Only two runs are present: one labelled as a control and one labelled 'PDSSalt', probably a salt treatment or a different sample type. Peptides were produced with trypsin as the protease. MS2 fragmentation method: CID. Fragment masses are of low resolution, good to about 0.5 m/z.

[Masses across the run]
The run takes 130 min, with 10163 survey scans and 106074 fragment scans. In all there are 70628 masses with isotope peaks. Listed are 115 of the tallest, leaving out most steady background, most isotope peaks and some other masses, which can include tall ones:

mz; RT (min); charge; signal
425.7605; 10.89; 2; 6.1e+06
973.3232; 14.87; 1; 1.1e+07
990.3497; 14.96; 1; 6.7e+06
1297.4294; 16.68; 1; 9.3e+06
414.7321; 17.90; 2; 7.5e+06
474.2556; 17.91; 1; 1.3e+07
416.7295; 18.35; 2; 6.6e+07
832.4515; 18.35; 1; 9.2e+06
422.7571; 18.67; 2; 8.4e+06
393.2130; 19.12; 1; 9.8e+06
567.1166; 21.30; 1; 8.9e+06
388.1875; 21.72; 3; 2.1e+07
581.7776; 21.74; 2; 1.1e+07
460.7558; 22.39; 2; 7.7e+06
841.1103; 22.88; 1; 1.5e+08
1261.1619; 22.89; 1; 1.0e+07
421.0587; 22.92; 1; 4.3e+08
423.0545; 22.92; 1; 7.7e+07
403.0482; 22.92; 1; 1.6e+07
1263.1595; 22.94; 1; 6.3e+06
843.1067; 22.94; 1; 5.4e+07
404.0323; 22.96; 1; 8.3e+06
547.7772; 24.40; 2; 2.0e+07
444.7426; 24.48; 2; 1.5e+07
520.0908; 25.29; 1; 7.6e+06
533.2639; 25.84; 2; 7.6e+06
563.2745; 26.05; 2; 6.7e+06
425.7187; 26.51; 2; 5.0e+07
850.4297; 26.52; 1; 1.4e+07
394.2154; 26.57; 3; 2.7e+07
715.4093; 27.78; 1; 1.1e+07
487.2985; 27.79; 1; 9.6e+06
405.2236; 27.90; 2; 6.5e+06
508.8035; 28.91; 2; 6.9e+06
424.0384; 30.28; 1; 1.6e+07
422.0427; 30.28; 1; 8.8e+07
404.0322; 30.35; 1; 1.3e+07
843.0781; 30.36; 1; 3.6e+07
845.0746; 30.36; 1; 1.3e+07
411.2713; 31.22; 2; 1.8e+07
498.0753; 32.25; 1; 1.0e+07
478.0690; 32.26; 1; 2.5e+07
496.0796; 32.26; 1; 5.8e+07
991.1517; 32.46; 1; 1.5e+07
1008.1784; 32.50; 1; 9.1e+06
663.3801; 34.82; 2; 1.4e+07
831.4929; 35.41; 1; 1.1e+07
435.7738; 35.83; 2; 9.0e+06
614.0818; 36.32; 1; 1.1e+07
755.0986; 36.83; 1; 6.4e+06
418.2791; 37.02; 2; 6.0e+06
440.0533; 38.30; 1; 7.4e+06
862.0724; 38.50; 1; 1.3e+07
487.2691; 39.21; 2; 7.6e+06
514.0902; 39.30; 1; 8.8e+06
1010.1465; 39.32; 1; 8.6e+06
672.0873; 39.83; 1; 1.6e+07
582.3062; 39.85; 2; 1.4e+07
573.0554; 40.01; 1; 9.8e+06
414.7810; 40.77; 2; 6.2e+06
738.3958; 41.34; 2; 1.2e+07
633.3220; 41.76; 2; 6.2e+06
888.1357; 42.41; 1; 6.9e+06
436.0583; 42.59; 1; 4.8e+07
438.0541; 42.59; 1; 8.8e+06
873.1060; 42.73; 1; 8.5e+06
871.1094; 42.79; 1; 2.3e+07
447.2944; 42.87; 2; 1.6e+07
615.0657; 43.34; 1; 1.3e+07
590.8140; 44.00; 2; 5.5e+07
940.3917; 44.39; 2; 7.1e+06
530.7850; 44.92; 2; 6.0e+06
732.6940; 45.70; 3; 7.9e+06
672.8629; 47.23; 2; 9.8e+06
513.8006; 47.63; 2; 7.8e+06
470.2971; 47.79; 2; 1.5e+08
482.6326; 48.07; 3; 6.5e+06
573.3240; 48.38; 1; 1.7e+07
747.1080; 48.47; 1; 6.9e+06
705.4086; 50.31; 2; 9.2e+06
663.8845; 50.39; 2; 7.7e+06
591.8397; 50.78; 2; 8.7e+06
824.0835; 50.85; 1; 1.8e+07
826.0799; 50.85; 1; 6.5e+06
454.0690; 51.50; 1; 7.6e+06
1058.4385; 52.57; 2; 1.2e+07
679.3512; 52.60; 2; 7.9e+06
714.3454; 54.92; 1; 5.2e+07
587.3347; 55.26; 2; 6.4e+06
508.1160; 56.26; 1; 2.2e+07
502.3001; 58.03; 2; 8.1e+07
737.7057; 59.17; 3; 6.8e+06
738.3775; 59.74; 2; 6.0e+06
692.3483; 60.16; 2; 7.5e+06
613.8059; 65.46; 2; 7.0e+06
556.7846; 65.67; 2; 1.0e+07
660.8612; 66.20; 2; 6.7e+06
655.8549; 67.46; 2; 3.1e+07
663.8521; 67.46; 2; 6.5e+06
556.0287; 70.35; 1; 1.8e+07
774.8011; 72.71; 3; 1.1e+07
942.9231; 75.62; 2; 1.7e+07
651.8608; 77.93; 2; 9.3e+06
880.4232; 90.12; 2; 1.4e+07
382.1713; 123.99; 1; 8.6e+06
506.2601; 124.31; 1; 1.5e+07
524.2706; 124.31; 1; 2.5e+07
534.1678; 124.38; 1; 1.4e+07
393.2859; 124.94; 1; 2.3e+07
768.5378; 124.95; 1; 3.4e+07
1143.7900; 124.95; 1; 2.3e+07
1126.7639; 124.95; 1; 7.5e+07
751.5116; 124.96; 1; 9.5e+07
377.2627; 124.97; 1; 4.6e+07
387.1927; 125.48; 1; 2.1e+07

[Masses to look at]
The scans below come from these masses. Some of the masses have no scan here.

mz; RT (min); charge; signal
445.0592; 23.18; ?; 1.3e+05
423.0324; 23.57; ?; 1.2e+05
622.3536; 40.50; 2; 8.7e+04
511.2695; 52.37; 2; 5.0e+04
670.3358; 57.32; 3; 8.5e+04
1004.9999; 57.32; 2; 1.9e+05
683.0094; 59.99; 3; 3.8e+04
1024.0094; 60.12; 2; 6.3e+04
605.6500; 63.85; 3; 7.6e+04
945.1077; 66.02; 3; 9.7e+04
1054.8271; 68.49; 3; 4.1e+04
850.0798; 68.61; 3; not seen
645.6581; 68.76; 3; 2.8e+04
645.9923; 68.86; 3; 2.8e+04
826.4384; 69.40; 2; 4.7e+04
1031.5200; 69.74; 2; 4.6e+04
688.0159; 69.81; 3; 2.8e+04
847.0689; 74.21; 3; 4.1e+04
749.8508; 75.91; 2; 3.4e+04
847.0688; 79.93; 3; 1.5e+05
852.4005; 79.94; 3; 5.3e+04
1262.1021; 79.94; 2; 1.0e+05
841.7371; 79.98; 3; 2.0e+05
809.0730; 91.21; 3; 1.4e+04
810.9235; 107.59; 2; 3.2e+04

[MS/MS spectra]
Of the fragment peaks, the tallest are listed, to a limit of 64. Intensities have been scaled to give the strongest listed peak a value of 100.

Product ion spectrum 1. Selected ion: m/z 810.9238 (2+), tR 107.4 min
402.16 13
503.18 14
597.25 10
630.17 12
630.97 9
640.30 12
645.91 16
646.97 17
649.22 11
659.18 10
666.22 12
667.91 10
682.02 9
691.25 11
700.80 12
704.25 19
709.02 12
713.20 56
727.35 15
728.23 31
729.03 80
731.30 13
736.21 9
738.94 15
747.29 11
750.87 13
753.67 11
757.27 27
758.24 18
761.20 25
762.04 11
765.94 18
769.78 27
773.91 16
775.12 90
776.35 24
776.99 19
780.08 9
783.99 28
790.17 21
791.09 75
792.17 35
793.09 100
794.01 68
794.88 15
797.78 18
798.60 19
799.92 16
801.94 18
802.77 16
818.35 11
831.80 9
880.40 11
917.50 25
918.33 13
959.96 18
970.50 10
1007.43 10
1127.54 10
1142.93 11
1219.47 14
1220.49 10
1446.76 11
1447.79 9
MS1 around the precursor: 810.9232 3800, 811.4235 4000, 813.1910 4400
Annotated peaks: y4 = 402.16, y5 = 503.18, y7 = 731.30, y8 = 818.35, y9 = 917.50, b7 = 704.25, b12 = 1219.47, b15 = 1446.76, precursor-H2O^2+ = 801.94, y9 isotope = 918.33, b12 isotope = 1220.49
Possible sequences:
#1 [+42.0106]-MFGVGGIVSDLTGGLR, 90%

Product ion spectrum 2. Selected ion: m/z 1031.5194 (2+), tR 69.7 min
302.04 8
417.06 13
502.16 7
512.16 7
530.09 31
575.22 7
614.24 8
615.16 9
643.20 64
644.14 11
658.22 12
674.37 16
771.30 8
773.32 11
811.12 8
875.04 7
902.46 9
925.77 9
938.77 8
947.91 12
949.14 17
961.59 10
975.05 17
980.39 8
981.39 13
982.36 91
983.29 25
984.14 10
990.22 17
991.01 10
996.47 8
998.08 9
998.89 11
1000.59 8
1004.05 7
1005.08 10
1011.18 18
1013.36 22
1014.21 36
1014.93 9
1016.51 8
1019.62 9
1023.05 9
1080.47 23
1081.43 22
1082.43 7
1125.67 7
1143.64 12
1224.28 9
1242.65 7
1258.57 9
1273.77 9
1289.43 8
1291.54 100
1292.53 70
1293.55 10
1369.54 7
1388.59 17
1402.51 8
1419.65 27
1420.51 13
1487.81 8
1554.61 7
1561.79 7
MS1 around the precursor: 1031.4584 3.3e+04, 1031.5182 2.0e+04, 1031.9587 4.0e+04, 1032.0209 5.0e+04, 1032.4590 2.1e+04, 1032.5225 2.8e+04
Annotated peaks: y4 = 502.16, y6 = 674.37, y7 = 773.32, y8 = 902.46, y10 = 1143.64, y11 = 1258.57, y13 = 1487.81, b6 = 575.22, b12 = 1289.43, b13 = 1388.59, y10-H2O = 1125.67, y12-NH3 = 1369.54, b7-H2O = 658.22
Possible sequences:
#1 SPLGGYTQDQLEVGDILEK, 85%
#2 another sequence or form, 15%

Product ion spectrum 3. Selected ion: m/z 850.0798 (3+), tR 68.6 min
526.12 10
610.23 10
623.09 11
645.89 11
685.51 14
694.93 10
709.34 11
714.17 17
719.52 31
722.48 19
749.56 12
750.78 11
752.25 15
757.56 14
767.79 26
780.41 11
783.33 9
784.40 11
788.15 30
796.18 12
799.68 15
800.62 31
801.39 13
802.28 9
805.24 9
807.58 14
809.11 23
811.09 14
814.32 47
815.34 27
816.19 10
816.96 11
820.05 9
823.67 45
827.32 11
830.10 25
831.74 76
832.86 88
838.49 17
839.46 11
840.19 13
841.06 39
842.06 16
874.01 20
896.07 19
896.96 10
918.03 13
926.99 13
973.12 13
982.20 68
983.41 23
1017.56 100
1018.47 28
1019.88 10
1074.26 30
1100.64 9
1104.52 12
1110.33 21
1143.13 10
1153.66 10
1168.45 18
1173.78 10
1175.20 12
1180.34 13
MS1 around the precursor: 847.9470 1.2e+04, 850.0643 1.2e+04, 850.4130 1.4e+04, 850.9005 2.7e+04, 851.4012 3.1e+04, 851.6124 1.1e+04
Annotated peaks: y14^2+ = 722.48, y15^2+ = 788.15, y16^2+ = 823.67, y17^2+ = 874.01, y19^2+ = 982.20, y20^2+ = 1017.56, y21^2+ = 1074.26, b11 = 1104.52, b15^2+ = 709.34, b17^2+ = 809.11, b8-H2O or y23^3+ = 783.33
Possible sequences:
#1 AEEALAESTAMGAANQALKDELDAK with an M+1 precursor, 90%

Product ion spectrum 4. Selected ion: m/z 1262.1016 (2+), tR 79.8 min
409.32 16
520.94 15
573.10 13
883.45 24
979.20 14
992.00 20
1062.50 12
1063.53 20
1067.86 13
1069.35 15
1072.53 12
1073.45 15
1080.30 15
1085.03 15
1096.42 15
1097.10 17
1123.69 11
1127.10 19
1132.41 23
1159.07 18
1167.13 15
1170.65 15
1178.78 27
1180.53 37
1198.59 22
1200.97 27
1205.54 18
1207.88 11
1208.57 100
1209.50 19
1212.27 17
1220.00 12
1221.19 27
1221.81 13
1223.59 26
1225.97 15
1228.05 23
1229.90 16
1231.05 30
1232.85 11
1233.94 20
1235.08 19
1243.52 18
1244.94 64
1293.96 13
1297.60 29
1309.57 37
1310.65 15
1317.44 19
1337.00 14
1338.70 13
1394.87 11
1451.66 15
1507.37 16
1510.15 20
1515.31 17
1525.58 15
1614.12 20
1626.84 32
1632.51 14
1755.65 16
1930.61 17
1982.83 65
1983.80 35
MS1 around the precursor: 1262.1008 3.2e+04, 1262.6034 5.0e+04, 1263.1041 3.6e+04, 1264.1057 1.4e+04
Annotated peaks: y7 = 883.45, y10 = 1208.57, y11 = 1309.57, y14 = 1626.84, y17 = 1982.83, y17^2+ = 992.00, y19^2+ = 1085.03, b13-H2O = 1297.60, y10 isotope = 1209.50, y11 isotope = 1310.65, y17 isotope = 1983.80
Possible sequences:
#1 AGILVSPMQSTETPLDFDDMEVK, 90%

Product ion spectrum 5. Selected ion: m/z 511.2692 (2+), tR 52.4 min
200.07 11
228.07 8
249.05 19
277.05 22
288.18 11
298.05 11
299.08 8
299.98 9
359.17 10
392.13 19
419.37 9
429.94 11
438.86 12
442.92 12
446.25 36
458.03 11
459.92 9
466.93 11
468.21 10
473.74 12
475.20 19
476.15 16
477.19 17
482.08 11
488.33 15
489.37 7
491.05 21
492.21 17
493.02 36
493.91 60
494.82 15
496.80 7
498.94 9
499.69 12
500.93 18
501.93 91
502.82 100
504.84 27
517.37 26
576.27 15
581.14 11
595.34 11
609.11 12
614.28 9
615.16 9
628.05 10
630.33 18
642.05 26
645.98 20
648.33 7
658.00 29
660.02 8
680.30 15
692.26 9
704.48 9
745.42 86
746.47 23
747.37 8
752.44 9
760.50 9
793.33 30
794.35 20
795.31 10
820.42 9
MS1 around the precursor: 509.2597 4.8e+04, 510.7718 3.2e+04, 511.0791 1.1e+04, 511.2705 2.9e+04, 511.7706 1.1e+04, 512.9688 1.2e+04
Annotated peaks: y2 = 288.18, y3 = 359.17, y4 = 446.25, y5 = 517.37, y6 = 630.33, y7 = 745.42, b2 = 277.05, b3 = 392.13, b5 = 576.27, a2 = 249.05, precursor-H2O^2+ = 501.93, y7 isotope = 746.47
Possible sequences:
#1 FEDLASALR, 99%

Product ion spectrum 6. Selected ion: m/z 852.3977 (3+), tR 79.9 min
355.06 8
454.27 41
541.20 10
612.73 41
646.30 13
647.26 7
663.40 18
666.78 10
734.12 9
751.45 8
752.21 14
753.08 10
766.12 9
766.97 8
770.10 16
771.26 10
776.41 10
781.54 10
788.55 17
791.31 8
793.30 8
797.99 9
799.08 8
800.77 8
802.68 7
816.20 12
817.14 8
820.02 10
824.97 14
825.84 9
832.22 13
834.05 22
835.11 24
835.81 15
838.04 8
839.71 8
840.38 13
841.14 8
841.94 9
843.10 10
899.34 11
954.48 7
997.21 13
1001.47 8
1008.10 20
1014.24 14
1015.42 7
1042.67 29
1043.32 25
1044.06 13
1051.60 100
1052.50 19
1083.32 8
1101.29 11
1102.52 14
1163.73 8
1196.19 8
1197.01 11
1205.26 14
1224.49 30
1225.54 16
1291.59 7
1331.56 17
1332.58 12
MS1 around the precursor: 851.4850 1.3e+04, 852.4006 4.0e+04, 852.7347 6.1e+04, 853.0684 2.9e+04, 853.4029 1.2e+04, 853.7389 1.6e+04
Annotated peaks: y6 = 752.21, y7 = 899.34, y8 = 1014.24, y10 = 1224.49, y10^2+ = 612.73, y11^2+ = 663.40, y17^2+ = 1008.10, y18^2+ = 1051.60, b4 = 355.06, b5 = 454.27, b6 = 541.20, b13 = 1331.56, b13^2+ = 666.78, b16-H2O^2+ = 820.02, b22-H2O^2+ = 1196.19, b22^2+ or y21-H2O^2+ = 1205.26, y8 isotope = 1015.42, y10 isotope = 1225.54, b13 isotope = 1332.58
Possible sequences:
#1 AGILVSPM[+15.9949]QSTETPLDFDDM[+15.9949]EVK, 90%

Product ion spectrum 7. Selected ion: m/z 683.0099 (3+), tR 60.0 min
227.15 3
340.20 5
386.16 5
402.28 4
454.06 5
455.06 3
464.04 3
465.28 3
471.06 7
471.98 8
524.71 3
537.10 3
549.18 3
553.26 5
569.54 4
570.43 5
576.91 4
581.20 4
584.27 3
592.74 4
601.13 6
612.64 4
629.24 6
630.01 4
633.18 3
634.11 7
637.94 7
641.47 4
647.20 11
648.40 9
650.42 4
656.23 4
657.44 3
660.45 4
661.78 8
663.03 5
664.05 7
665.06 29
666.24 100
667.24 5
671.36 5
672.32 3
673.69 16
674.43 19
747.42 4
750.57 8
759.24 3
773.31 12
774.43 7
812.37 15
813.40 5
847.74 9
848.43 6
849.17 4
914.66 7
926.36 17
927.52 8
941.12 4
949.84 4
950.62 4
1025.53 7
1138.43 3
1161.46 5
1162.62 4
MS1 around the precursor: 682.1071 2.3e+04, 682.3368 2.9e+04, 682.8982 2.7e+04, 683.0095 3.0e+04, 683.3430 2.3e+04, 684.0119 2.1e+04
Annotated peaks: y4 = 402.28, y8 = 773.31, b11 = 1161.46, b13^2+ = 666.24, y8 isotope = 774.43, b11 isotope = 1162.62
Possible sequences:
#1 AAGIDYEC[+57.0215]PALIGSVQPSAK, 90%

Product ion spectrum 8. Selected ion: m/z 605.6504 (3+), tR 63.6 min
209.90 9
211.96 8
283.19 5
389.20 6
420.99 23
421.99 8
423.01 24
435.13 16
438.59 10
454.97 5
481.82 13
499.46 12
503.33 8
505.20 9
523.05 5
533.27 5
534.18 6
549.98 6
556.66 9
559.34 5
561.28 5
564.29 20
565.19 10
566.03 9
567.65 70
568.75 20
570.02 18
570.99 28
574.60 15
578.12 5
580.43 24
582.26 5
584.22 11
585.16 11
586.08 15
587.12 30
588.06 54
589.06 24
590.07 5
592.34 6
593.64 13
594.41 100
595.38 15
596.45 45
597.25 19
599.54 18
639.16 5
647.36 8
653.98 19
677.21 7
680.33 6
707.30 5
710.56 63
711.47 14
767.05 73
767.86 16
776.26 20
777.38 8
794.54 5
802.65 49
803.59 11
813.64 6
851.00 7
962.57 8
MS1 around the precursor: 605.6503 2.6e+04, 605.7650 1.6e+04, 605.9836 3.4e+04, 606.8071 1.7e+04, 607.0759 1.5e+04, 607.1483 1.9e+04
Annotated peaks: y6^2+ = 389.20, y9^2+ = 596.45, y10^2+ = 653.98, y11^2+ = 710.56, y12^2+ = 767.05, y13^2+ = 802.65, y14^2+ = 851.00, y14^3+ = 567.65, b2 = 211.96, b3 = 283.19, b10^2+ = 584.22
Possible sequences:
#1 NPALLDWEVKEEIMK, 99%

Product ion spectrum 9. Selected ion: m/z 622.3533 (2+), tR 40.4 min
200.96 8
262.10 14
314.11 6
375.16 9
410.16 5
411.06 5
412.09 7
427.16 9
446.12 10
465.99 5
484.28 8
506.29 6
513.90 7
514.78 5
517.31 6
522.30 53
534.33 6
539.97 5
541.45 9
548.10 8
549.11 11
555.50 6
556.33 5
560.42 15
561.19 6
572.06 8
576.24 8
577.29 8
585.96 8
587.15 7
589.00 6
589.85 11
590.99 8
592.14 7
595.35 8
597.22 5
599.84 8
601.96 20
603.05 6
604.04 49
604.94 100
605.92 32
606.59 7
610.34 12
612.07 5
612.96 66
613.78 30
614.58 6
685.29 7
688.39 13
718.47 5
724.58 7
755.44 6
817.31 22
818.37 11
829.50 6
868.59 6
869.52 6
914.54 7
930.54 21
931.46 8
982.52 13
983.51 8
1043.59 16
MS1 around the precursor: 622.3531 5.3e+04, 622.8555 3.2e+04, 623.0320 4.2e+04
Annotated peaks: y2 = 262.10, y3 = 375.16, y4 = 446.12, y5 = 560.42, y6 = 688.39, y7 = 817.31, y8 = 930.54, y9 = 1043.59, y9^2+ = 522.30, y10^2+ = 572.06, b2 = 200.96, b3 = 314.11, b4 = 427.16, b9 = 982.52, precursor-H2O^2+ = 612.96, y7 isotope = 818.37, y8 isotope = 931.46, b9 isotope = 983.51
Possible sequences:
#1 TVILEQNAISR, 99%

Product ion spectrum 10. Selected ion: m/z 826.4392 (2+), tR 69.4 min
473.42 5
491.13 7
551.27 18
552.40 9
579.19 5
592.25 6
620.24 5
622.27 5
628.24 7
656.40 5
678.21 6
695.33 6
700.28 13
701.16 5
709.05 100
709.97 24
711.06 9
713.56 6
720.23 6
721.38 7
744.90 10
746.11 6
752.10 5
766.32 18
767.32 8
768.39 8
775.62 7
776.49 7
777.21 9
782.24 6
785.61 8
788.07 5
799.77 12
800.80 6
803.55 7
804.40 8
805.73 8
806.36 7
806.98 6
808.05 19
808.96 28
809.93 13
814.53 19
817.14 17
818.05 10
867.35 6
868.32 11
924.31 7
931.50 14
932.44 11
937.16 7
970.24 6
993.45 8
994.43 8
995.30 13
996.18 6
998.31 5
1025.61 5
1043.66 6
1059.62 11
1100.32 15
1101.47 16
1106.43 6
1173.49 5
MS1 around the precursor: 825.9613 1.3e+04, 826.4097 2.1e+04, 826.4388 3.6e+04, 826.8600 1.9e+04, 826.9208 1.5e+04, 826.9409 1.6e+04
Annotated peaks: y5 = 620.24, y8 = 931.50, y9 = 1059.62, y12^2+ = 709.05, b5 = 592.25, b6 = 720.23, b7-H2O = 803.55, b7-NH3 = 804.40, b10-NH3 = 1101.47, precursor-H2O^2+ = 817.14, y8 isotope = 932.44
Possible sequences:
#1 YAPFLQTPISMVQR with an M+1 precursor, 55%
#2 another sequence or form, 45%

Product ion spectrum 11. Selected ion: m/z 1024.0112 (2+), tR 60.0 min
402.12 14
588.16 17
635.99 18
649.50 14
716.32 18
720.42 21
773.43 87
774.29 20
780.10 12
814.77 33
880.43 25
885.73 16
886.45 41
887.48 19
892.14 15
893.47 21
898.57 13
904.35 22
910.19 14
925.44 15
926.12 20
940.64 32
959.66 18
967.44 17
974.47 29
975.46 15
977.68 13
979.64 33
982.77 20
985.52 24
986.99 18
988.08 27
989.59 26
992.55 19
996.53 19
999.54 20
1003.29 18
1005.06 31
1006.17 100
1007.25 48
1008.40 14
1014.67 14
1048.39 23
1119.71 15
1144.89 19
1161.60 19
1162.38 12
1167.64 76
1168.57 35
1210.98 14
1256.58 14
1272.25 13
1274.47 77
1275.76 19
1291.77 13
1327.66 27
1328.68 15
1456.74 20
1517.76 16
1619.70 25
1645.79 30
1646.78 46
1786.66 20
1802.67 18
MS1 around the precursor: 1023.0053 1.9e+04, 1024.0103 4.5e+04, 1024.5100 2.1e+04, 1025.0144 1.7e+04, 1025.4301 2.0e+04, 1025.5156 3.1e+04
The same neutral mass as scan 7, in a different charge state and at about the same time. Shared peaks include scan 7's b11, y4 and y8.
Annotated peaks: y4 = 402.12, y7 = 716.32, y8 = 773.43, y9 = 886.45, y10 = 999.54, y12 = 1167.64, y13 = 1327.66, y14 = 1456.74, y15 = 1619.70, b7 = 720.42, b8 = 880.43, b10 = 1048.39, b11 = 1161.60, b12 = 1274.47, b15 = 1517.76, b16 = 1645.79, y19-H2O^2+ = 979.64, b12-H2O = 1256.58, y8 isotope = 774.29, y9 isotope = 887.48, y12 isotope = 1168.57, y13 isotope = 1328.68
Possible sequences:
#1 AAGIDYEC[+57.0215]PALIGSVQPSAK, 99%

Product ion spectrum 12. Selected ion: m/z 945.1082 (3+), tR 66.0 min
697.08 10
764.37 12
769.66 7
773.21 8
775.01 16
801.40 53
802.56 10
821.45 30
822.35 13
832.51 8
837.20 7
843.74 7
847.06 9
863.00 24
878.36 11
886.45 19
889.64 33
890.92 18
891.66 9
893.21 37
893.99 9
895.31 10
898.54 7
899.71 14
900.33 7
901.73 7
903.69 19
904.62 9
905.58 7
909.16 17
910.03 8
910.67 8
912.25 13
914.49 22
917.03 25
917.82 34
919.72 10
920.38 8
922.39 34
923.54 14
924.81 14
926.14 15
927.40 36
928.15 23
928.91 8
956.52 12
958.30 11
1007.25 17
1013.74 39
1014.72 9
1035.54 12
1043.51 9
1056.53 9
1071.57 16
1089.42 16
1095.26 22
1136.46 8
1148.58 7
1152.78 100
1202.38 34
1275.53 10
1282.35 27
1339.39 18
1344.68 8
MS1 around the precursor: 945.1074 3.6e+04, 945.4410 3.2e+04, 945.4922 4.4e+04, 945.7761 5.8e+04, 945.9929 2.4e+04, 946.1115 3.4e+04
Annotated peaks: y7 = 764.37, y8 = 821.45, y9 = 922.39, y10 = 1035.54, y11 = 1148.58, y13^2+ = 697.08, y14^2+ = 775.01, y15^2+ = 832.51, y17^2+ = 889.64, y19^2+ = 1013.74, y20^2+ = 1095.26, y21^2+ = 1152.78, y22^2+ = 1202.38, y23^2+ = 1282.35, y24^2+ = 1339.39, y24^3+ = 893.21, b9 = 1056.53, b14^2+ = 769.66, b15^2+ = 843.74, b16^2+ = 900.33, b17^2+ = 956.52, b18^2+ = 1007.25, b21^2+ = 1136.46, y8 isotope = 822.35, y9 isotope = 923.54
Possible sequences:
#1 GVNC[+57.0215]VDYFTGGDRPFLITGSDDQTAK, 99%

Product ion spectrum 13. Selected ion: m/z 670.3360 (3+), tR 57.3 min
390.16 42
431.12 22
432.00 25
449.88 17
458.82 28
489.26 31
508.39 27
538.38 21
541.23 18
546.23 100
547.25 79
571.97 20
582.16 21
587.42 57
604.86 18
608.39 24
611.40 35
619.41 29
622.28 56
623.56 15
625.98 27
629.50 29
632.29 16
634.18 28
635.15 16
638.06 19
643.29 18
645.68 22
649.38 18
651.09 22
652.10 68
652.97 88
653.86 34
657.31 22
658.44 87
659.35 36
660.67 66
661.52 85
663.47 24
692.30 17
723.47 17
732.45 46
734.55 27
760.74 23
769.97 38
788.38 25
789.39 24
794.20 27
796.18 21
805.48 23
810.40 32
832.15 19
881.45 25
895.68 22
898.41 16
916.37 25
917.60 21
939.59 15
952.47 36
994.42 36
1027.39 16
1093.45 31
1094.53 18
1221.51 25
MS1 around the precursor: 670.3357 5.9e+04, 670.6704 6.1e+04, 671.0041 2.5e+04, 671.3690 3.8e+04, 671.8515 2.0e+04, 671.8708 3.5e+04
Annotated peaks: y3 = 390.16, y4 = 489.26, y5 = 546.23, y7 = 788.38, y8 = 916.37, y8^2+ = 458.82, y9^2+ = 508.39, y11^2+ = 608.39, b5 = 622.28, b7 = 794.20, b8 = 881.45, b9 = 994.42, b10 = 1093.45, b11 = 1221.51, b11^2+ = 611.40, b13^2+ = 732.45, b14^2+ = 760.74, b15^2+ = 810.40, y6-H2O = 657.31, y8-H2O = 898.41, b10-H2O^2+ = 538.38, b13-H2O^2+ = 723.47, b10 isotope = 1094.53
Possible sequences:
#1 SNQYETASLVQIEGVNTR, 99%

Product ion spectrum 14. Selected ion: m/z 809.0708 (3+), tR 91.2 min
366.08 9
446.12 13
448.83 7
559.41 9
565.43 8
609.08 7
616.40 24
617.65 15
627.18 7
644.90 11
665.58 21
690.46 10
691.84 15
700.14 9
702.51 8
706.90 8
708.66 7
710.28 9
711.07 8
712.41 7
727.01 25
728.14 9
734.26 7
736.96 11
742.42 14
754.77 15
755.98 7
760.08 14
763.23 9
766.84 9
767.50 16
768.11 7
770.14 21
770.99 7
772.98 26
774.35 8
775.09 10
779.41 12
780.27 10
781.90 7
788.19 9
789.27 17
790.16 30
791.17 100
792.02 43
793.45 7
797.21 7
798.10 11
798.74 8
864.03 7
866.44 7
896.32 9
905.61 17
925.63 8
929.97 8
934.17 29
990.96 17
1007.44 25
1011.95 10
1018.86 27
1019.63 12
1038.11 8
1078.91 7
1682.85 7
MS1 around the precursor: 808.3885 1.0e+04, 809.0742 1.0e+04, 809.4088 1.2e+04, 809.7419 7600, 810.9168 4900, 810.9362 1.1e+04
Annotated peaks: y4 = 446.12, y5 = 559.41, y6 = 616.40, y7 = 763.23, y9 = 1007.44, y14^2+ = 770.14, b13^2+ = 710.28, b14^2+ = 767.50, b16^2+ = 905.61, b17^2+ = 934.17, b18^2+ = 990.96, b19^2+ = 1018.86, b12-H2O^2+ = 665.58, b16-H2O^2+ = 896.32
Possible sequences:
#1 VPNQTYLAMDTLADEFGIGTLR, 90%

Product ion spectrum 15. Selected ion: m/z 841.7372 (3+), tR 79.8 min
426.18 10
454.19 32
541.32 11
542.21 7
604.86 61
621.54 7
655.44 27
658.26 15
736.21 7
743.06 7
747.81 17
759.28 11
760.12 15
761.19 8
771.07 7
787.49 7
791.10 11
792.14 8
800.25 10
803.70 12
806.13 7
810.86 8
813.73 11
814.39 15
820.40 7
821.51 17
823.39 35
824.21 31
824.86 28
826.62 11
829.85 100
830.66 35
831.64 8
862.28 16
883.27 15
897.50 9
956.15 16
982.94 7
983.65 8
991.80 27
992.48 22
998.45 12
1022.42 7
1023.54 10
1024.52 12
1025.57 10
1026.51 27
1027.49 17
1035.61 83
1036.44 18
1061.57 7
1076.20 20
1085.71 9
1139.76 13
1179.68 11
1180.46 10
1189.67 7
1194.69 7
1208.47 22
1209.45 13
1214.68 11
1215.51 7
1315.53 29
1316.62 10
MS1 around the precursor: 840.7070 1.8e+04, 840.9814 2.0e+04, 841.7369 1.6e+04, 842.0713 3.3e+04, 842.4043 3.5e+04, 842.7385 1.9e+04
Same neutral mass as scan 4, at another charge and at about the same time. The peaks in common include that scan's y7, y10 and y17^2+.
Annotated peaks: y6 = 736.21, y7 = 883.27, y8 = 998.45, y10 = 1208.47, y10^2+ = 604.86, y11^2+ = 655.44, y14^2+ = 813.73, y17^2+ = 991.80, y18^2+ = 1035.61, b5 = 454.19, b6 = 541.32, b9 = 897.50, b12 = 1214.68, b13 = 1315.53, b13^2+ = 658.26, b21^2+ = 1139.76, y17-H2O^2+ = 982.94, y18-H2O^2+ = 1026.51, a5 = 426.18, y10 isotope = 1209.45, b12 isotope = 1215.51, b13 isotope = 1316.62
Possible sequences:
#1 AGILVSPMQSTETPLDFDDMEVK, 90%

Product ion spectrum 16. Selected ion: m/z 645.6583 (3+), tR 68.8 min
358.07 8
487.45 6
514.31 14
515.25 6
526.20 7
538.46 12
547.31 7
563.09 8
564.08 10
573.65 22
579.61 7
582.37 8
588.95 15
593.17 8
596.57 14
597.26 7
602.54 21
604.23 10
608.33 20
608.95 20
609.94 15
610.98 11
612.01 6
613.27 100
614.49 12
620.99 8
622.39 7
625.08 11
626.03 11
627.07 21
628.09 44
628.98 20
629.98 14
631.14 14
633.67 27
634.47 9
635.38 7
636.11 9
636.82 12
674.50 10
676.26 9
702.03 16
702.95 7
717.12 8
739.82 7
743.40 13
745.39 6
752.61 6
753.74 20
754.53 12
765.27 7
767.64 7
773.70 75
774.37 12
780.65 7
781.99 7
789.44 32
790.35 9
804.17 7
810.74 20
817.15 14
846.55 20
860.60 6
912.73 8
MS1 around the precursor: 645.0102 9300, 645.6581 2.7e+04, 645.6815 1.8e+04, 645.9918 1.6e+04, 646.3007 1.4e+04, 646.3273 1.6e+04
Annotated peaks: y3 = 358.07, y7 = 743.40, b6 = 676.26, b15^2+ = 846.55, b7 or b14^2+ = 789.44
Possible sequences:
#1 TPNSYILQQFENAANPK, 65%
#2 another sequence or form, 35%

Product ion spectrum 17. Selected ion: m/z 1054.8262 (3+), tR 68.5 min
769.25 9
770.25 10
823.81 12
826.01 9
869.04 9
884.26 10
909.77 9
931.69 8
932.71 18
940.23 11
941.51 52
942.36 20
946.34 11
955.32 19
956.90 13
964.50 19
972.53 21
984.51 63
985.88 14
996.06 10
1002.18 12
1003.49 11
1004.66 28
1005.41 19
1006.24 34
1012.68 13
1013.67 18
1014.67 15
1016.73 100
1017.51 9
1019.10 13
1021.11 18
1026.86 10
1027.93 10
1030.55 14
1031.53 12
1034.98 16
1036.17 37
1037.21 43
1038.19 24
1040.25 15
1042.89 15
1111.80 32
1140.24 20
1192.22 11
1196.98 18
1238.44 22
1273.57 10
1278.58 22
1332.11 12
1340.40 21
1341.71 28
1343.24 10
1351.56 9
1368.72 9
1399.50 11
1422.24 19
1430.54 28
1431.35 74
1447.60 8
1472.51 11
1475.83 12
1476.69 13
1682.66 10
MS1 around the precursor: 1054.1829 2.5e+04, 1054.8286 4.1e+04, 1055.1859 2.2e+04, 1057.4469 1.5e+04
Annotated peaks: y6 = 769.25, y7 = 884.26, y12 = 1472.51, y14 = 1682.66, y16^2+ = 941.51, y20^2+ = 1111.80, y21^2+ = 1140.24, y23^2+ = 1278.58, y27^2+ = 1475.83, y27^3+ = 984.51, b10 = 1037.21, b14 = 1351.56, b23^2+ = 1196.98, y28^3+ or b20-H2O^2+ = 1016.73, b10 isotope = 1038.19
Possible sequences:
#1 NPGPLQFEGPGADAKPISLC[+57.0215]VEDQDYMGR with an M+1 precursor, 99%

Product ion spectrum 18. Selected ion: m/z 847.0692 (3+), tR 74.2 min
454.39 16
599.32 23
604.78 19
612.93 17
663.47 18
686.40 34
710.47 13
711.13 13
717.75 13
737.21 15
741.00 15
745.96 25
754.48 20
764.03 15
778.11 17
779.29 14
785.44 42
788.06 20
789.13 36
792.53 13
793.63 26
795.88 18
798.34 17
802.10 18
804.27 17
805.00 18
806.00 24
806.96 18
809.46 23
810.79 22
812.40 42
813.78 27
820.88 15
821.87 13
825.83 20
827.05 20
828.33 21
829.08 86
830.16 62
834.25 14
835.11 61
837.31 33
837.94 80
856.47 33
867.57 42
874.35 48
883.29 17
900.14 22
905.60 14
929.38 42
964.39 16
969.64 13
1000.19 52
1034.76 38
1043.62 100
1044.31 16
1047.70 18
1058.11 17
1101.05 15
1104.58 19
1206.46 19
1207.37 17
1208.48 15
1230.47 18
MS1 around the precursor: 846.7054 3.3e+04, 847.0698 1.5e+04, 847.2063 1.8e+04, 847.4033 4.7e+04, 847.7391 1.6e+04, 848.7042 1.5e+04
Relative to scan 6, the neutral mass is about 15.99 Da lighter. Shared peaks include that scan's b5. Moved by the same mass, divided by the ion's charge: that scan's y7 to 883.29, y17^2+ to 1000.19, y18^2+ to 1043.62.
Annotated peaks: y7 = 883.29, y14^2+ = 813.78, y17^2+ = 1000.19, y18^2+ = 1043.62, y21^2+ = 1206.46, b5 = 454.39, b8 = 785.44, b12 = 1230.47, b16^2+ = 829.08
Possible sequences:
#1 AGILVSPM[+15.9949]QSTETPLDFDDMEVK, 80%
#2 AGILVSPMQSTETPLDFDDM[+15.9949]EVK, 10%

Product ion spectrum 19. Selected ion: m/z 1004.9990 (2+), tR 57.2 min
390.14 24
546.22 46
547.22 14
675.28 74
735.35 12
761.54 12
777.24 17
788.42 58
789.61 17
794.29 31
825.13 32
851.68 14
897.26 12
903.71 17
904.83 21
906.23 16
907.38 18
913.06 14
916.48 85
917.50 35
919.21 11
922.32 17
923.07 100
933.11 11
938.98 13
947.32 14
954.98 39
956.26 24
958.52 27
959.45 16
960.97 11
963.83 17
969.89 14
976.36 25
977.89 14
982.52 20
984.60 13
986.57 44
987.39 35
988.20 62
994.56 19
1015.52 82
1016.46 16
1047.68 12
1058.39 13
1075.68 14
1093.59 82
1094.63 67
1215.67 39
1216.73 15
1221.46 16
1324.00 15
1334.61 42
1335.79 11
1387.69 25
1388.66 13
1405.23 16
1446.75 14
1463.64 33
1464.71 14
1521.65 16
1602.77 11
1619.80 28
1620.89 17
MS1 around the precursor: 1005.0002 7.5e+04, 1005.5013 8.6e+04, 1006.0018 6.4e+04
Same neutral mass as scan 13, at another charge and at about the same time. Shared peaks include that scan's b7, b9, b10, b11, y3, y5, y7 and y8.
Annotated peaks: y3 = 390.14, y5 = 546.22, y6 = 675.28, y7 = 788.42, y8 = 916.48, y9 = 1015.52, y11 = 1215.67, y13 = 1387.69, b7 = 794.29, b9 = 994.56, b10 = 1093.59, b11 = 1221.46, b12 = 1334.61, b13 = 1463.64, b15 = 1619.80, b7-NH3 = 777.24, b9-H2O = 976.36, b15-NH3 = 1602.77, y5 isotope = 547.22, y7 isotope = 789.61, y8 isotope = 917.50, y9 isotope = 1016.46, b10 isotope = 1094.63, y11 isotope = 1216.73, b12 isotope = 1335.79, y13 isotope = 1388.66, b13 isotope = 1464.71, b15 isotope = 1620.89
Possible sequences:
#1 SNQYETASLVQIEGVNTR, 99%

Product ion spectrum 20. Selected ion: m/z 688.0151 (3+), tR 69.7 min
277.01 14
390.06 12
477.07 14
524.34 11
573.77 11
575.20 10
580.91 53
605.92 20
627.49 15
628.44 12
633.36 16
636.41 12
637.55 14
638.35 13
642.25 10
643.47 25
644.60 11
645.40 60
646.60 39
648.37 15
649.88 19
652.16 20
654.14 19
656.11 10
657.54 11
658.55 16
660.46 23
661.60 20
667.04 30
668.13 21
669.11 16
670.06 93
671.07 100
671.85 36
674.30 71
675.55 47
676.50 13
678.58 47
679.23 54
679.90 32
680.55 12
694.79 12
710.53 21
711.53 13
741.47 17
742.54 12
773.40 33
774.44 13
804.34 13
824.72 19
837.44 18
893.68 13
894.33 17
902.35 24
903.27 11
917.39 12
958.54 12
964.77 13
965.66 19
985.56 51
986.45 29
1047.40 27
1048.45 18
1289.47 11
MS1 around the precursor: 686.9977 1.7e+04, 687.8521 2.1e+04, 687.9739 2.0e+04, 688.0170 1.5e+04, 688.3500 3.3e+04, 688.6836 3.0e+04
Same neutral mass as scan 2, at another charge and at about the same time. The peaks in common include scan 2's b6, b12, y6, y7 and y8.
Annotated peaks: y6 = 674.30, y7 = 773.40, y8 = 902.35, b6 = 575.20, b8 = 804.34, b10 = 1047.40, b10^2+ = 524.34, b11^2+ = 580.91, b12 = 1289.47, b12^2+ = 645.40, b13^2+ = 694.79, b16^2+ = 837.44, b18^2+ = 958.54, b12-H2O^2+ = 636.41, y7 isotope = 774.44, y8 isotope = 903.27, b10 isotope = 1048.45
Possible sequences:
#1 SPLGGYTQDQLEVGDILEK, 90%

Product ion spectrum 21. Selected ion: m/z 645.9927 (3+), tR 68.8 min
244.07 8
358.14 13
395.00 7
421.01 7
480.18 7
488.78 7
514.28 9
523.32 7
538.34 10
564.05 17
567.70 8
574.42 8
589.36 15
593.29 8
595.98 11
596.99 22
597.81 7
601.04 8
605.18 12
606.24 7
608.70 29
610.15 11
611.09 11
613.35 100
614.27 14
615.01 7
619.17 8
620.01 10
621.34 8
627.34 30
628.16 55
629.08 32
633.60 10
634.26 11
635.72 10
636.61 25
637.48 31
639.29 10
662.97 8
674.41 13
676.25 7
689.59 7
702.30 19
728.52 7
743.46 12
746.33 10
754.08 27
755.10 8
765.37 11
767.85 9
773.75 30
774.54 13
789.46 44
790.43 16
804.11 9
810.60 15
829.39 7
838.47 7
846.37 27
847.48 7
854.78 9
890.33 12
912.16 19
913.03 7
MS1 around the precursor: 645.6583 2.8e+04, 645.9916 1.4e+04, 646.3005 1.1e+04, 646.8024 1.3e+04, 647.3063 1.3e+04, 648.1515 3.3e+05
Annotated peaks: y2 = 244.07, y3 = 358.14, y7 = 743.46, y8 = 890.33, b6 = 676.25, b9^2+ = 523.32, b10^2+ = 596.99, b13^2+ = 754.08, b15^2+ = 846.37, b7 or b14^2+ = 789.46
Possible sequences:
#1 TPNSYILQQFENAANPK with an M+1 precursor, 90%

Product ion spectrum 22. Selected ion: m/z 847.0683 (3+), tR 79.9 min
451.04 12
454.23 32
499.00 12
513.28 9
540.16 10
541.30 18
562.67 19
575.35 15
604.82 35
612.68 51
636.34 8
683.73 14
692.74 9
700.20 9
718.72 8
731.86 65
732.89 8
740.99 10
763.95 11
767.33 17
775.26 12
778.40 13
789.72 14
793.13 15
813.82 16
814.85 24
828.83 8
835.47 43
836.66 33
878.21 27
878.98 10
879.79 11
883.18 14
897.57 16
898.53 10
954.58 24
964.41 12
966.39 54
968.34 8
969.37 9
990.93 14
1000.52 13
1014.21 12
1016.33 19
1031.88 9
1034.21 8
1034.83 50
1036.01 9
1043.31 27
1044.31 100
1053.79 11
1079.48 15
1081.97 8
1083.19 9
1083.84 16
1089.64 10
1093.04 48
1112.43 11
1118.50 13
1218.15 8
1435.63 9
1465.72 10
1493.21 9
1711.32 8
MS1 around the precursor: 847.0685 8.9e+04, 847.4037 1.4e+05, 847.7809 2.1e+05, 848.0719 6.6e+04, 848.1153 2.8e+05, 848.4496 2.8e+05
Against scan 6, the neutral mass is about 15.99 Da lighter. Shared peaks include that scan's b5 and b6. Shifted by that mass, divided by the ion's charge: scan 6's y7 to 883.18, y10^2+ to 604.82, y18^2+ to 1043.31.
Annotated peaks: y7 = 883.18, y10^2+ = 604.82, y14^2+ = 813.82, y15^2+ = 878.21, y18^2+ = 1043.31, y19^2+ = 1093.04, b5 = 454.23, b6 = 541.30, b10 = 1000.52, b16^2+ = 828.83, b20^2+ = 1083.19, b8-H2O = 767.33, a6 = 513.28
Possible sequences:
#1 AGILVSPM[+15.9949]QSTETPLDFDDMEVK, 70%
#2 AGILVSPMQSTETPLDFDDM[+15.9949]EVK, 20%

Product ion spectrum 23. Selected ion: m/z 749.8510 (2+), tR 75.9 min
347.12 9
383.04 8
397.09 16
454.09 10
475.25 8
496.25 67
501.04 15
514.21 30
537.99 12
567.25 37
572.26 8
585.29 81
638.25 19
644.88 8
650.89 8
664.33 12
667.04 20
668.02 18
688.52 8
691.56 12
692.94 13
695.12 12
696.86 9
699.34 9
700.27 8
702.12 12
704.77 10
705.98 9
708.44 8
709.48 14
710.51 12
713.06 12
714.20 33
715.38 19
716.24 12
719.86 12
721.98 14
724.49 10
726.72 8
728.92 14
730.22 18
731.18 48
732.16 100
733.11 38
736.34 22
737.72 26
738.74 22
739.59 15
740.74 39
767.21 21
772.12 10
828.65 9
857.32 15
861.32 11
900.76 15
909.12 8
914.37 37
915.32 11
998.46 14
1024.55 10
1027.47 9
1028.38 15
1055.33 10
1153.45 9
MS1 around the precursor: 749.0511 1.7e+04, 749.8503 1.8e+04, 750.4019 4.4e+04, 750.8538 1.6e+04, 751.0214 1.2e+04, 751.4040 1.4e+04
Annotated peaks: y3 = 347.12, y4 = 475.25, y5 = 638.25, y6 = 767.21, y7 = 914.37, y8 = 1027.47, y8^2+ = 514.21, b5 = 585.29, b7 = 861.32, b8 = 1024.55, b4-H2O = 454.09, b5-H2O = 567.25, precursor-H2O^2+ = 740.74, y7 isotope = 915.32
Possible sequences:
#1 GDWLLFEYQN[+0.9840]GR, 90%

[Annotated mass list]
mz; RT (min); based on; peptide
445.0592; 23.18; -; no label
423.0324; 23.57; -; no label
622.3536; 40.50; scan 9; TVILEQNAISR
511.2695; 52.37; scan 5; FEDLASALR
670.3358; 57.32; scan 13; SNQYETASLVQIEGVNTR
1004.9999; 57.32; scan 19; SNQYETASLVQIEGVNTR
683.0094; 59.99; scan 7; AAGIDYEC[+57.0215]PALIGSVQPSAK
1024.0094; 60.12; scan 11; AAGIDYEC[+57.0215]PALIGSVQPSAK
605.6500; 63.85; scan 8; NPALLDWEVKEEIMK
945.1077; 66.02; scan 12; GVNC[+57.0215]VDYFTGGDRPFLITGSDDQTAK
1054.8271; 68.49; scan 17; NPGPLQFEGPGADAKPISLC[+57.0215]VEDQDYMGR with an M+1 precursor
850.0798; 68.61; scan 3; AEEALAESTAMGAANQALKDELDAK with an M+1 precursor
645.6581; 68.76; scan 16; TPNSYILQQFENAANPK (uncertain)
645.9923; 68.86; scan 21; TPNSYILQQFENAANPK with an M+1 precursor
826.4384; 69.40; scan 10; YAPFLQTPISMVQR with an M+1 precursor (uncertain)
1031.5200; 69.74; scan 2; SPLGGYTQDQLEVGDILEK
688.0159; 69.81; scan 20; SPLGGYTQDQLEVGDILEK
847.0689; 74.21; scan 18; AGILVSPM[+15.9949]QSTETPLDFDDMEVK (site uncertain)
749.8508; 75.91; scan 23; GDWLLFEYQN[+0.9840]GR
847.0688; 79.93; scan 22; AGILVSPM[+15.9949]QSTETPLDFDDMEVK (site uncertain)
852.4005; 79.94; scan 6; AGILVSPM[+15.9949]QSTETPLDFDDM[+15.9949]EVK
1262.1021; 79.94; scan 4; AGILVSPMQSTETPLDFDDMEVK
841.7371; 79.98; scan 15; AGILVSPMQSTETPLDFDDMEVK
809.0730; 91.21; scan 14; VPNQTYLAMDTLADEFGIGTLR
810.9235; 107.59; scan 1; [+42.0106]-MFGVGGIVSDLTGGLR